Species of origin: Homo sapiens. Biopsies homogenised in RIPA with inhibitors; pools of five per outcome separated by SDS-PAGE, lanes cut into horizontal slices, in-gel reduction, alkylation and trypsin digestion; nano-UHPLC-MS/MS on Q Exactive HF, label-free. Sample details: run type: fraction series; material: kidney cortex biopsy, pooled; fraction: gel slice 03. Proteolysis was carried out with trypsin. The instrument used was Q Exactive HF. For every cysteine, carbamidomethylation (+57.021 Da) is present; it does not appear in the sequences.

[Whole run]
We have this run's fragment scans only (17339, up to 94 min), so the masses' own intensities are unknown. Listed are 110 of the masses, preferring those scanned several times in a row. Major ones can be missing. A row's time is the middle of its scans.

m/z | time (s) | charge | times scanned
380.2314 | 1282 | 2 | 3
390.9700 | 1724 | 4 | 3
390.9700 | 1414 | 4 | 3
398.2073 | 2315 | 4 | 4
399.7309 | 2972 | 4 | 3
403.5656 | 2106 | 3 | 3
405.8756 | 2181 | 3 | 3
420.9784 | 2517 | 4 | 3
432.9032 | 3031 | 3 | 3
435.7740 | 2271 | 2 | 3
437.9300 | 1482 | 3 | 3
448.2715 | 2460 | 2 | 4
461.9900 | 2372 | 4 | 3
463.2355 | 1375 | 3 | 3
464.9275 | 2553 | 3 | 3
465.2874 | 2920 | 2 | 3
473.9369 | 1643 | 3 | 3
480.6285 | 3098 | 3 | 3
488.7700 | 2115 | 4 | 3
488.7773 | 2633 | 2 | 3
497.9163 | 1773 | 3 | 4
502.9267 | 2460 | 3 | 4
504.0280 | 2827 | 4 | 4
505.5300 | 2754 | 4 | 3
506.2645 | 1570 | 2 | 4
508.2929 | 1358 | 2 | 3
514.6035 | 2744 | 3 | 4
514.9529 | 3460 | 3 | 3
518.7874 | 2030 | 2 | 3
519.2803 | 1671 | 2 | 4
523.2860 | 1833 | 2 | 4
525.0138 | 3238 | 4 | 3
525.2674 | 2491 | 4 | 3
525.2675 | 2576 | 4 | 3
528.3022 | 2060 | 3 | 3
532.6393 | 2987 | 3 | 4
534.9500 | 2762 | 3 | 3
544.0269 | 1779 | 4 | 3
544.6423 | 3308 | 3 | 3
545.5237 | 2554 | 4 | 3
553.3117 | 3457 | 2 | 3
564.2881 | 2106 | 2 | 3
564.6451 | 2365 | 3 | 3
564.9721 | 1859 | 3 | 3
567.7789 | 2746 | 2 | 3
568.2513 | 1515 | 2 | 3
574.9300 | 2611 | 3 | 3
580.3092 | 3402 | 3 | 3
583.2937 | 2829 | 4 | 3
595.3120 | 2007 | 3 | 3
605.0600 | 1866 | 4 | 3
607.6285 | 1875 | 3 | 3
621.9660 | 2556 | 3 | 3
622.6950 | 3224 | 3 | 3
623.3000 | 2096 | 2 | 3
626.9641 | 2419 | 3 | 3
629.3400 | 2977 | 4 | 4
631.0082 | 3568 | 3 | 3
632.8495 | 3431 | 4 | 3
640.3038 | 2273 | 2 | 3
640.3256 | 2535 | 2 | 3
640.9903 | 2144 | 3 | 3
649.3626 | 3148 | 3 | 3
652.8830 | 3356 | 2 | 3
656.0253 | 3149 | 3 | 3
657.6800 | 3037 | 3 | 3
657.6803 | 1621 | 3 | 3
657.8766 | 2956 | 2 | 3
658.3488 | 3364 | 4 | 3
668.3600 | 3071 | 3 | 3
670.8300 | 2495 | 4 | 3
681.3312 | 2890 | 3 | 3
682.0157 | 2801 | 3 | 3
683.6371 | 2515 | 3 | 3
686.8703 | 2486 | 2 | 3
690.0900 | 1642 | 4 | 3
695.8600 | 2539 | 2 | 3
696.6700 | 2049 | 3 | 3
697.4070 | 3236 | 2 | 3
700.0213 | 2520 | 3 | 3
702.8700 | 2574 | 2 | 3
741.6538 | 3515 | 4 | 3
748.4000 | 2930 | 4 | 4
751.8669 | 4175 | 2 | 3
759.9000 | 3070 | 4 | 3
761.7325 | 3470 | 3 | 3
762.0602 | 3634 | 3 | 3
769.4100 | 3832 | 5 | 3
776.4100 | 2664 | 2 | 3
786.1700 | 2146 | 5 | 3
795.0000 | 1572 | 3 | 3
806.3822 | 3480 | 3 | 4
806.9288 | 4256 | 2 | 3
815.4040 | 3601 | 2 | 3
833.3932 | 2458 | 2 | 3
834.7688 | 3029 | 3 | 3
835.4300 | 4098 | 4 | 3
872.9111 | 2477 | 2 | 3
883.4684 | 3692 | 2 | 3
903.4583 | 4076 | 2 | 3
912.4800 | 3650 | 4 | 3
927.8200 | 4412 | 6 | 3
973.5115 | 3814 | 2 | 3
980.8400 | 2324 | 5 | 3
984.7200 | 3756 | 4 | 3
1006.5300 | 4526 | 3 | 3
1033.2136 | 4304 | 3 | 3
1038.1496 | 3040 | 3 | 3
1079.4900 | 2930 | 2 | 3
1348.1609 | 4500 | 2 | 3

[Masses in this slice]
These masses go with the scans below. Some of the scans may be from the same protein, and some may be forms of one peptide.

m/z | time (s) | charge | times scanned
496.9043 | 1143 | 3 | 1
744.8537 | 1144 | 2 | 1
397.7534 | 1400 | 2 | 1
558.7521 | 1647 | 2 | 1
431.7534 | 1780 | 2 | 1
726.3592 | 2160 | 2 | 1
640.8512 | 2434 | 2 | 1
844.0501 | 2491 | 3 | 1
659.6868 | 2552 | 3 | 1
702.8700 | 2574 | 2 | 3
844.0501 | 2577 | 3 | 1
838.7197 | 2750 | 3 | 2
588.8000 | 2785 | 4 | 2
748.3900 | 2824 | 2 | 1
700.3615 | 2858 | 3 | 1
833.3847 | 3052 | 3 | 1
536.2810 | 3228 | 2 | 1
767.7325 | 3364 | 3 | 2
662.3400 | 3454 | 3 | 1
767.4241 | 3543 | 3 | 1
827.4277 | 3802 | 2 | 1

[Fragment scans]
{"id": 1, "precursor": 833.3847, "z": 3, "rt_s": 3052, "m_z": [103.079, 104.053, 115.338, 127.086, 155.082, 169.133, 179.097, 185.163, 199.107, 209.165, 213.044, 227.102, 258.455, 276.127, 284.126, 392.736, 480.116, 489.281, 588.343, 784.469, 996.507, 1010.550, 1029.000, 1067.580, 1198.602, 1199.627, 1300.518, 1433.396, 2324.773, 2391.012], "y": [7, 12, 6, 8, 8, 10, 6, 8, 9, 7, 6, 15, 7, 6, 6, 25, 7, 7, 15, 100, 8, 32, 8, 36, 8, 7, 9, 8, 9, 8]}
Peak annotations: 104.05: imm(M) | 127.09: GP-28 internal | 155.08: GP internal | 199.11: PE-28 internal | 227.10: PE internal | 392.74: y7(2+) | 489.28: y4 | 588.34: y5 | 784.47: y7 | 1010.55: y9 | 1067.58: y10 | 1198.60: y11 | 1300.52: b13
Interpretation: MDGLEEAHGMSAAMGPEPVVQSVR - 90%
From: Inter-alpha-trypsin inhibitor heavy chain H5 (ITIH5, Q86UX2)

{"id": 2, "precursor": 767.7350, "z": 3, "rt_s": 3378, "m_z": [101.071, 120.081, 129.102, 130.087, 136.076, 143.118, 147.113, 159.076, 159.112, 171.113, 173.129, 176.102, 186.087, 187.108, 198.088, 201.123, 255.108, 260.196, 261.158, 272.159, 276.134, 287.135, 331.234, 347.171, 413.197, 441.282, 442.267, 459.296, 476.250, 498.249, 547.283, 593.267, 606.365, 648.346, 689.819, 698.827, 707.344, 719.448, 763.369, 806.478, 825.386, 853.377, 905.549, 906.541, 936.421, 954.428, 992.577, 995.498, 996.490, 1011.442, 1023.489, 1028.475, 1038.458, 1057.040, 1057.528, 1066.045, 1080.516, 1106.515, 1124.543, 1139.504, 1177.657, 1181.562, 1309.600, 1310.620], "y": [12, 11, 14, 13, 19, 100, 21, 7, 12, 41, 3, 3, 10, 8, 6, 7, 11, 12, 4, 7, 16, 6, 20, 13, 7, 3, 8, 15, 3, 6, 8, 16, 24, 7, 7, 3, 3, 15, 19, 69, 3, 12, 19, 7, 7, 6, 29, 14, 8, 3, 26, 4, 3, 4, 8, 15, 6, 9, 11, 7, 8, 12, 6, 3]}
Peak annotations: 101.07: imm(Q) | 120.08: imm(F) | 129.10: y1-18 | 130.09: y1-17 | 136.08: imm(Y) | 143.12: a2 | 147.11: y1 | 159.08: TG internal | 159.11: SV-28 internal | 171.11: b2 | 173.13: VT-28 internal | 186.09: GQ internal | 187.11: SV internal | 201.12: VT internal | 260.20: y2 | 261.16: LF internal | 272.16: b3 | 276.13: FQ internal | 287.14: TGQ internal | 331.23: y3 | 347.17: FQA internal | 441.28: y4-18 | 442.27: y4-17 | 459.30: y4 | 476.25: SLFQ internal | 606.37: y5 | 648.35: b6 | 689.82: b13-18(2+) | 698.83: b13(2+) | 719.45: y6 | 763.37: b7 | 806.48: y7 | 905.55: y8 | 992.58: y9 | 995.50: a9 | 1023.49: b9 | 1057.04: y19-18(2+) | 1057.53: y19-17(2+) | 1066.05: y19(2+) | 1106.52: b10-18 | 1124.54: b10 | 1177.66: y11 | 1181.56: b11 | 1309.60: b12
Interpretation: AVTGYRDPYTGQSVSLFQALK - 99%
From: Plectin (PLEC, Q15149)

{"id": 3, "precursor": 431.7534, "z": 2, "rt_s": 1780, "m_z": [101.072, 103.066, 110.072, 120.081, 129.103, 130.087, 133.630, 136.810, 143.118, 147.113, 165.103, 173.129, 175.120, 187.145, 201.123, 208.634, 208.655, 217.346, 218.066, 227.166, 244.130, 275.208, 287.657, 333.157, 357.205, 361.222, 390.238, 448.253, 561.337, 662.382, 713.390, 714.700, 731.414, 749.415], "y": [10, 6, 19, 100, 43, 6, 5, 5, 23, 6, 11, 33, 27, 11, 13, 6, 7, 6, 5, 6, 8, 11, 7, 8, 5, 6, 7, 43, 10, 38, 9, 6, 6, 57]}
Peak annotations: 173.13: a2 | 175.12: y1 | 201.12: b2 | 361.22: y3 | 448.25: y4 | 561.34: y5 | 662.38: y6 | 731.41: y7-18 | 749.42: y7
Interpretation: ISTISSVR - 99%
From: Desmoplakin (DSP, P15924)

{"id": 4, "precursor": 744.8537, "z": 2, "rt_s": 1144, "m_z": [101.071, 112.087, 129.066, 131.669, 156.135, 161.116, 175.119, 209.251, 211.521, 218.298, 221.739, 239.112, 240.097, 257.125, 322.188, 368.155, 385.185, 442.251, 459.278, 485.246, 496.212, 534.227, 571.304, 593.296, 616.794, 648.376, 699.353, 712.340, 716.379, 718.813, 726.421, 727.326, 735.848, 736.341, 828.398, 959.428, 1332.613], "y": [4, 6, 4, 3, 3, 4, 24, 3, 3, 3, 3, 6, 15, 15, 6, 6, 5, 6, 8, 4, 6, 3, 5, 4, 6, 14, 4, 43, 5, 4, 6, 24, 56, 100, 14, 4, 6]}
Peak annotations: 101.07: a1 | 112.09: imm(R-17) | 175.12: y1 | 239.11: b2-18 | 240.10: b2-17 | 257.13: b2 | 368.16: b3-17 | 385.19: b3 | 442.25: y3-17 | 459.28: y3 | 496.21: b4-17 | 616.79: y9(2+) | 699.35: y5-17 | 716.38: y5 | 735.85: precursor-18(2+) | 736.34: precursor-17(2+) | 828.40: y6-17 | 959.43: y7-17
Interpretation: QQQQMEQERQR - 99%
From: Plectin (PLEC, Q15149)

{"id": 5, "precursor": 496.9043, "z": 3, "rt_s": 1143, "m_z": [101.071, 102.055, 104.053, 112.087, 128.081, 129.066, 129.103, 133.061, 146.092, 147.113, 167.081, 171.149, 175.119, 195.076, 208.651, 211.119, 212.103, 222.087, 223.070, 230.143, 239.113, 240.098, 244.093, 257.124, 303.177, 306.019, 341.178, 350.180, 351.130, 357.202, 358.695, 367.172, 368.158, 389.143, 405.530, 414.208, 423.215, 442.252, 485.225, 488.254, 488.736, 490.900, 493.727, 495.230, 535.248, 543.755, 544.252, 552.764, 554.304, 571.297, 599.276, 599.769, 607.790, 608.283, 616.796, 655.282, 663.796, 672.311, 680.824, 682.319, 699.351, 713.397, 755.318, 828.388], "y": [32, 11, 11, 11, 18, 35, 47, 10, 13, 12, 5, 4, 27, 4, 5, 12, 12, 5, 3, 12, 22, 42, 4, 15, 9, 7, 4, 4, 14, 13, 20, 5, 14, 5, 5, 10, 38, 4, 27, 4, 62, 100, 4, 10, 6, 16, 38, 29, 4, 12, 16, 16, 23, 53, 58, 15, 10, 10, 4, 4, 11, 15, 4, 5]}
Same neutral mass as scan 4, in a different charge state and at about the same time. Recurring here: scan 4's b2, y1 and y9(2+).
Peak annotations: 101.07: a1 | 102.06: imm(E) | 104.05: imm(M) | 112.09: imm(R-17) | 175.12: y1 | 230.14: y3(2+) | 239.11: b2-18 | 240.10: b2-17 | 257.12: b2 | 303.18: y2 | 350.18: y5-17(2+) | 358.70: y5(2+) | 367.17: b3-18 | 368.16: b3-17 | 414.21: y6-18(2+) | 423.22: y6(2+) | 442.25: y3-17 | 488.74: y7(2+) | 490.90: precursor-18(3+) | 495.23: b4-18 | 543.76: y8-18(2+) | 544.25: y8-17(2+) | 552.76: y8(2+) | 571.30: y4-17 | 607.79: y9-18(2+) | 608.28: y9-17(2+) | 616.80: y9(2+) | 672.31: y10-17(2+) | 680.82: y10(2+) | 699.35: y5-17 | 755.32: b6-18 | 828.39: y6-17
Interpretation: QQQQMEQERQR - 99%
From: Plectin (PLEC, Q15149)

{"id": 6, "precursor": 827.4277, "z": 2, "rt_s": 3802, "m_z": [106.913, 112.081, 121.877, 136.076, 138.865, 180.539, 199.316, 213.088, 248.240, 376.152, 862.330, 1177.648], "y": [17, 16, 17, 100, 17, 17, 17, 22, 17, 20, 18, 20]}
Peak annotations: 136.08: imm(Y) | 213.09: b2 | 376.15: b3 | 1177.65: y11
Interpretation: DPYTGQSVSLFQALK - 60%; or something else - 40%
From: Plectin (PLEC, Q15149), if the peptide is right

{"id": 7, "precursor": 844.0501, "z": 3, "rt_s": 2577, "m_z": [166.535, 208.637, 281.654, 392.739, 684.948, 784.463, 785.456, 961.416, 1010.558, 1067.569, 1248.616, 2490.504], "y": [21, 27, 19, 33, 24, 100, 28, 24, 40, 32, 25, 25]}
Peak annotations: 392.74: y7(2+) | 784.46: y7 | 1010.56: y9 | 1067.57: y10
Interpretation: M[Oxidation]DGLEEAHGM[Oxidation]SAAMGPEPVVQSVR - 25%; or MDGLEEAHGM[Oxidation]SAAM[Oxidation]GPEPVVQSVR - 20%; or M[Oxidation]DGLEEAHGMSAAM[Oxidation]GPEPVVQSVR - 15%; or something else - 40%
From: Inter-alpha-trypsin inhibitor heavy chain H5 (ITIH5, Q86UX2), if the peptide is right

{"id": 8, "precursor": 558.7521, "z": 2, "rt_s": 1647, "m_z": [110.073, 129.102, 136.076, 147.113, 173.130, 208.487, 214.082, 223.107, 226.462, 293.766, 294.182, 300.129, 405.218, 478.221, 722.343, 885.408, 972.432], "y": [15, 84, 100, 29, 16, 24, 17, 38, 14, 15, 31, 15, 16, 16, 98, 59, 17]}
Peak annotations: 129.10: y1-18 | 136.08: imm(Y) | 147.11: y1 | 214.08: b3-18 | 294.18: y2 | 300.13: GNQ internal | 405.22: y3-18 | 478.22: y8-17(2+) | 722.34: y6 | 885.41: y7 | 972.43: y8
Interpretation: GSSYGNQEFK - 99%
From: 1-acyl-sn-glycerol-3-phosphate acyltransferase gamma (AGPAT3, Q9NRZ7)

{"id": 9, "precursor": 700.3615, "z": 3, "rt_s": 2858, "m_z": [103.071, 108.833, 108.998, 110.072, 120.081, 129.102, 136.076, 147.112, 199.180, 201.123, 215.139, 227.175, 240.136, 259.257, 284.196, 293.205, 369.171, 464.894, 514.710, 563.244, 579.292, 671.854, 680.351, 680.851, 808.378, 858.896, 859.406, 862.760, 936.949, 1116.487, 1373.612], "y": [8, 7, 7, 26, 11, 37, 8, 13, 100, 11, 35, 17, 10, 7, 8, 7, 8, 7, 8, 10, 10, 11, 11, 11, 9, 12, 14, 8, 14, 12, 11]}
Peak annotations: 120.08: imm(F) | 129.10: y1-18 | 136.08: imm(Y) | 147.11: y1 | 199.18: a2 | 201.12: VT internal | 227.18: b2 | 284.20: b3 | 680.35: b13-18(2+) | 680.85: b13-17(2+) | 808.38: y14(2+) | 858.90: y15(2+) | 936.95: y17(2+) | 1116.49: y10 | 1373.61: y12
Interpretation: LIGVTEIEKGSSYGNQEFK - 90%
From: 1-acyl-sn-glycerol-3-phosphate acyltransferase gamma (AGPAT3, Q9NRZ7)

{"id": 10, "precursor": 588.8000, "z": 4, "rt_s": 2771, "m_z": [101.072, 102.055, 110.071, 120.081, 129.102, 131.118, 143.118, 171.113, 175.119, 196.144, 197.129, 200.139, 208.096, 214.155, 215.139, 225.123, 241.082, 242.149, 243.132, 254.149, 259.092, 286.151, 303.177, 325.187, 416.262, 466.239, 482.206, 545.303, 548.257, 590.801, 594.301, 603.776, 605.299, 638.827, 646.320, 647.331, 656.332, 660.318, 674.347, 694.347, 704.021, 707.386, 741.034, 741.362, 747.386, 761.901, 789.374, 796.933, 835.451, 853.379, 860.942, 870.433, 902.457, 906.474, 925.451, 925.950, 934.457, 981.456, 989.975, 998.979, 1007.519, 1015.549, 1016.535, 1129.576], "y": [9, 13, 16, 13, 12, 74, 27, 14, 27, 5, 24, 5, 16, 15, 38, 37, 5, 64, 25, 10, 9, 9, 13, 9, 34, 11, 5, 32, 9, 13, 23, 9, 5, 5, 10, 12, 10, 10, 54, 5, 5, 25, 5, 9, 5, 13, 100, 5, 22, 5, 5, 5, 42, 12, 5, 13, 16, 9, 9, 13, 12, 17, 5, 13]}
Peak annotations: 101.07: imm(Q) | 102.06: imm(E) | 110.07: imm(H) | 175.12: y1 | 214.16: a2 | 215.14: LE-28 internal | 225.12: b2-17 | 241.08: EE-18 internal | 242.15: b2 | 243.13: LE internal | 259.09: EE internal | 286.15: y2-17 | 303.18: y2 | 416.26: y3 | 545.30: y4 | 656.33: y5-18 | 660.32: b11-17(2+) | 674.35: y5 | 704.02: y17(3+) | 761.90: y12(2+) | 789.37: y6 | 860.94: y14-18(2+) | 902.46: y7 | 925.45: y15-18(2+) | 925.95: y15-17(2+) | 934.46: y15(2+) | 989.98: y16-18(2+) | 998.98: y16(2+) | 1015.55: y8 | 1129.58: y9
Interpretation: LQLEETDHQKNLLDEELQR at M+1 - 90%
From: Plectin (PLEC, Q15149)

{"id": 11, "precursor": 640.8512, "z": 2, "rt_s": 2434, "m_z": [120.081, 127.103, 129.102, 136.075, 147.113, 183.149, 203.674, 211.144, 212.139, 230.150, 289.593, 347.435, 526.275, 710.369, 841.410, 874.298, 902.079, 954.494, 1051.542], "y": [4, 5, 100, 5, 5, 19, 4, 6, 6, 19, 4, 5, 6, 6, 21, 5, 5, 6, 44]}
Peak annotations: 120.08: imm(F) | 129.10: y1-18 | 147.11: y1 | 183.15: PL-28 internal | 211.14: PL internal | 212.14: b2-18 | 230.15: b2 | 526.28: y9(2+) | 710.37: y6 | 841.41: y7 | 954.49: y8 | 1051.54: y9
Interpretation: TKPLMTEFSVK - 99%
From: Inter-alpha-trypsin inhibitor heavy chain H5 (ITIH5, Q86UX2)

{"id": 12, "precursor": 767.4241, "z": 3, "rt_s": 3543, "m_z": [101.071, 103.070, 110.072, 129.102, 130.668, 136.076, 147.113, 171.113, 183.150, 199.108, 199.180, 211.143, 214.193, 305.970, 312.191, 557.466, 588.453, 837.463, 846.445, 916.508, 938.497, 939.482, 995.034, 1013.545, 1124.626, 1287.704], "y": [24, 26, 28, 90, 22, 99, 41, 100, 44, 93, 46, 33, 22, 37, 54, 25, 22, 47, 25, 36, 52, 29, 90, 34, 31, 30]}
Peak annotations: 101.07: imm(Q) | 129.10: y1-18 | 136.08: imm(Y) | 147.11: y1 | 171.11: a2 | 183.15: PL-28 internal | 199.11: b2 | 211.14: PL internal | 312.19: b3 | 837.46: y15(2+) | 916.51: y9 | 938.50: y17(2+) | 995.03: y18(2+) | 1124.63: b10
Interpretation: TPLLSDIRIDYPPSSVVQATK - 90%
From: Inter-alpha-trypsin inhibitor heavy chain H5 (ITIH5, Q86UX2)

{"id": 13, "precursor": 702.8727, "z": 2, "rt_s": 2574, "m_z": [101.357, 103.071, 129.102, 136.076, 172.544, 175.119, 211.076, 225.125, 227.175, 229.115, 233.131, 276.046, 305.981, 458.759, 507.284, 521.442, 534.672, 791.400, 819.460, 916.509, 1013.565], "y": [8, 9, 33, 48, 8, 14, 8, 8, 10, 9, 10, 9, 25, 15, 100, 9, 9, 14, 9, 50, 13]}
Peak annotations: 129.10: y1-18 | 136.08: imm(Y) | 229.12: b2 | 458.76: y9(2+) | 507.28: y10(2+) | 819.46: y8 | 916.51: y9 | 1013.57: y10
Interpretation: IDYPPSSVVQATK - 90%
From: Inter-alpha-trypsin inhibitor heavy chain H5 (ITIH5, Q86UX2)

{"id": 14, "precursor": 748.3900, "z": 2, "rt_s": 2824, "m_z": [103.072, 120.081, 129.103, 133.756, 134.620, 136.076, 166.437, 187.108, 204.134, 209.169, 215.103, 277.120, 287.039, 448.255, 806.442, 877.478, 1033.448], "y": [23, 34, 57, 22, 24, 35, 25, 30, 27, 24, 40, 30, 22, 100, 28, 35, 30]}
Peak annotations: 120.08: imm(F) | 129.10: y1-18 | 187.11: a2 | 204.13: y2 | 215.10: b2 | 277.12: FE internal | 448.26: y4 | 806.44: y8 | 877.48: y9
Interpretation: DVFEKATVSAPFGK - 90%
From: Plectin (PLEC, Q15149)

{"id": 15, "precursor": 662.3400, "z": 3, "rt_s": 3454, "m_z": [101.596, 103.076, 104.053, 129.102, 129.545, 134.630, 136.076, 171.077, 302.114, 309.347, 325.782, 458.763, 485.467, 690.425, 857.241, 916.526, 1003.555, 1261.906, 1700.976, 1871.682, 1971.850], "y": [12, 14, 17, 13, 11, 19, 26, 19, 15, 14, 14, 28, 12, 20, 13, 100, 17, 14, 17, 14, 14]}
Peak annotations: none
Interpretation: unidentified

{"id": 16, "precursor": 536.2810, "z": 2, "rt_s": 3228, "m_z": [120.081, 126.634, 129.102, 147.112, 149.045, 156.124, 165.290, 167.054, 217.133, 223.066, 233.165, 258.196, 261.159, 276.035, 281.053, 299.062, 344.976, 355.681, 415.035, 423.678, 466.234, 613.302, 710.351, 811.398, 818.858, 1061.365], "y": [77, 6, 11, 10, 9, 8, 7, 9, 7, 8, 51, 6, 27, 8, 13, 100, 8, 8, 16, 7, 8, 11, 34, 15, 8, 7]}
Peak annotations: 120.08: imm(F) | 129.10: y1-18 | 147.11: y1 | 233.17: a2 | 261.16: b2 | 355.68: y6(2+) | 466.23: y4 | 613.30: y5 | 710.35: y6 | 811.40: y7
Interpretation: FLTPFTSMK - 99%
From: Inter-alpha-trypsin inhibitor heavy chain H5 (ITIH5, Q86UX2)

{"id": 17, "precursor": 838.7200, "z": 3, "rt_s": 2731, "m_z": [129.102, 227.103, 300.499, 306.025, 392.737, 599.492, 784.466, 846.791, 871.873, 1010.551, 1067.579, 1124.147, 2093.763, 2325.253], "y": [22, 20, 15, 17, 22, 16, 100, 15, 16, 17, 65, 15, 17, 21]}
Peak annotations: 227.10: PE internal | 392.74: y7(2+) | 784.47: y7 | 1010.55: y9 | 1067.58: y10
Interpretation: MDGLEEAHGM[Oxidation]SAAMGPEPVVQSVR - 20%; or M[Oxidation]DGLEEAHGMSAAMGPEPVVQSVR - 20%; or MDGLEEAHGMSAAM[Oxidation]GPEPVVQSVR - 15%; or something else - 45%
From: Inter-alpha-trypsin inhibitor heavy chain H5 (ITIH5, Q86UX2), if the peptide is right

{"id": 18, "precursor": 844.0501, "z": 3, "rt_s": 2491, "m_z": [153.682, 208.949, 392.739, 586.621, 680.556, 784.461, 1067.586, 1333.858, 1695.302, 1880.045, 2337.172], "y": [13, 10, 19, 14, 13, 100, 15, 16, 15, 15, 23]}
Peak annotations: 392.74: y7(2+) | 784.46: y7 | 1067.59: y10
Interpretation: MDGLEEAHGM[Oxidation]SAAM[Oxidation]GPEPVVQSVR - 20%; or M[Oxidation]DGLEEAHGMSAAM[Oxidation]GPEPVVQSVR - 20%; or M[Oxidation]DGLEEAHGM[Oxidation]SAAMGPEPVVQSVR - 20%; or something else - 40%
From: Inter-alpha-trypsin inhibitor heavy chain H5 (ITIH5, Q86UX2), if the peptide is right

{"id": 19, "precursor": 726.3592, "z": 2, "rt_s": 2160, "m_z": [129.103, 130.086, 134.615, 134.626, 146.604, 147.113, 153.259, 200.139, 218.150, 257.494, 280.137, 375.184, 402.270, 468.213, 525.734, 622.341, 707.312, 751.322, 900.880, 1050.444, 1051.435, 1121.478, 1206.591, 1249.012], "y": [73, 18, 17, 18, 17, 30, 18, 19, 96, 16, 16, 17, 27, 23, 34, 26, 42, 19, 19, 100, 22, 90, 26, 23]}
Peak annotations: 129.10: y1-18 | 130.09: y1-17 | 147.11: y1 | 200.14: y2-18 | 218.15: y2 | 402.27: y4 | 468.21: b8(2+) | 525.73: b9(2+) | 707.31: b6 | 1050.44: b9 | 1121.48: b10
Interpretation: SGRQYDIDDAIAK - 99%
From: Plectin (PLEC, Q15149)

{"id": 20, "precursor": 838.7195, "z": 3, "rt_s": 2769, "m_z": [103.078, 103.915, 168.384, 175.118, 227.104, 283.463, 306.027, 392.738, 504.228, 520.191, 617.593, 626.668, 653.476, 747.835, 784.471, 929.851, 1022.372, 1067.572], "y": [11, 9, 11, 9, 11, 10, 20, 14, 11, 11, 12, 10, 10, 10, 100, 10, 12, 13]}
Peak annotations: 175.12: y1 | 227.10: PE internal | 392.74: y7(2+) | 784.47: y7 | 1067.57: y10
Interpretation: MDGLEEAHGMSAAM[Oxidation]GPEPVVQSVR - 25%; or MDGLEEAHGM[Oxidation]SAAMGPEPVVQSVR - 15%; or M[Oxidation]DGLEEAHGMSAAMGPEPVVQSVR - 15%; or something else - 45%
From: Inter-alpha-trypsin inhibitor heavy chain H5 (ITIH5, Q86UX2), if the peptide is right

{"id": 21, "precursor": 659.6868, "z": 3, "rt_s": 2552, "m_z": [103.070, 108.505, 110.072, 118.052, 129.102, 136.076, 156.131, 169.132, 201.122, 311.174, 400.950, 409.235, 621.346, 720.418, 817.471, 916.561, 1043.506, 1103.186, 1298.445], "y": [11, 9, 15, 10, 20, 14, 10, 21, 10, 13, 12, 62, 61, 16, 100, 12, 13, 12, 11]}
Peak annotations: 311.17: y6(2+) | 409.24: y8(2+) | 621.35: y6 | 720.42: y7 | 817.47: y8 | 1043.51: b9-18
Interpretation: ETFEKTPVEVPVGGFKGR - 60%; or something else - 40%
From: Plectin (PLEC, Q15149), if the peptide is right

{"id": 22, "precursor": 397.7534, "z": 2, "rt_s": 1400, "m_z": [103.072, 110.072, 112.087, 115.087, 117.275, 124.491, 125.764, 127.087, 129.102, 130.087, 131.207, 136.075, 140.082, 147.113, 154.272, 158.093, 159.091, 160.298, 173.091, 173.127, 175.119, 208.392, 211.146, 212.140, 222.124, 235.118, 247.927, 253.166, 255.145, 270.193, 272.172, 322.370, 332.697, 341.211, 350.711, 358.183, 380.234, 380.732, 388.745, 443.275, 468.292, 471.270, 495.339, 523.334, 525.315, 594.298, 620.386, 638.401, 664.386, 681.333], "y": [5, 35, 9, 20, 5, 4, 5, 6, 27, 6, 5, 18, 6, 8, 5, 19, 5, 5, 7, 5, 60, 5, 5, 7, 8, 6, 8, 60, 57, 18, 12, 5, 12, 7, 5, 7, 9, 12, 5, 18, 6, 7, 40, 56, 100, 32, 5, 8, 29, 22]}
Peak annotations: 112.09: imm(R-17) | 158.09: y1-17 | 175.12: y1 | 253.17: b2-17 | 255.15: y2-17 | 270.19: b2 | 272.17: y2 | 332.70: y6-17(2+) | 341.21: y6(2+) | 388.75: precursor-18(2+) | 468.29: y4 | 495.34: a5 | 523.33: b5 | 525.32: y5 | 620.39: b6 | 664.39: y6-17
Interpretation: LRGPVPR - 98%
From: Inter-alpha-trypsin inhibitor heavy chain H5 (ITIH5, Q86UX2)

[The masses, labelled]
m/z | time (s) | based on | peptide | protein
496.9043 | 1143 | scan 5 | QQQQMEQERQR | PLEC
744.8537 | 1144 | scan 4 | QQQQMEQERQR | PLEC
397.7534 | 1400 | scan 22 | LRGPVPR | ITIH5
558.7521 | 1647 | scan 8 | GSSYGNQEFK | AGPAT3
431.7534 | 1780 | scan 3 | ISTISSVR | DSP
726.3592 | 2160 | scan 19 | SGRQYDIDDAIAK | PLEC
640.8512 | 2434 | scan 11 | TKPLMTEFSVK | ITIH5
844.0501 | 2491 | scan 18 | MDGLEEAHGM[Oxidation]SAAM[Oxidation]GPEPVVQSVR (only a guess) | ITIH5, if the peptide is right
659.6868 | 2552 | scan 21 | ETFEKTPVEVPVGGFKGR (uncertain) | PLEC, if the peptide is right
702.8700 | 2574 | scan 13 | IDYPPSSVVQATK | ITIH5
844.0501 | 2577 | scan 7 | M[Oxidation]DGLEEAHGM[Oxidation]SAAMGPEPVVQSVR (only a guess) | ITIH5, if the peptide is right
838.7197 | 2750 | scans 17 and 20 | MDGLEEAHGMSAAM[Oxidation]GPEPVVQSVR (only a guess) | ITIH5, if the peptide is right
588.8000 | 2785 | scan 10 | LQLEETDHQKNLLDEELQR at M+1 | PLEC
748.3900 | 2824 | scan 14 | DVFEKATVSAPFGK | PLEC
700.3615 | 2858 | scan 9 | LIGVTEIEKGSSYGNQEFK | AGPAT3
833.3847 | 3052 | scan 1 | MDGLEEAHGMSAAMGPEPVVQSVR | ITIH5
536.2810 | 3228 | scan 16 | FLTPFTSMK | ITIH5
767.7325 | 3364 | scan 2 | AVTGYRDPYTGQSVSLFQALK | PLEC
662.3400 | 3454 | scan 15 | no label | -
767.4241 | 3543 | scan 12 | TPLLSDIRIDYPPSSVVQATK | ITIH5
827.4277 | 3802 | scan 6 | DPYTGQSVSLFQALK (uncertain) | PLEC, if the peptide is right

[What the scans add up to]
- Scans 1, 11, 12, 13, 16 and 22: 6 peptides of Inter-alpha-trypsin inhibitor heavy chain H5 (ITIH5, Q86UX2). These scans cover residues 47-57, 480-500 and 614-653 of its 942 residues. Scans 7, 17, 18 and 20 may belong here too.
- Scans 2, 4, 5, 10, 14 and 19: 5 peptides of Plectin (PLEC, Q15149). These scans cover residues 2330-2348, 2674-2684, 3040-3053, 3238-3258 and 4336-4348 of its 4684 residues. Scans 6 and 21 may belong here too.
- Scans 8 and 9: 2 peptides of 1-acyl-sn-glycerol-3-phosphate acyltransferase gamma (AGPAT3, Q9NRZ7). These scans cover residues 355-373 of its 376 residues.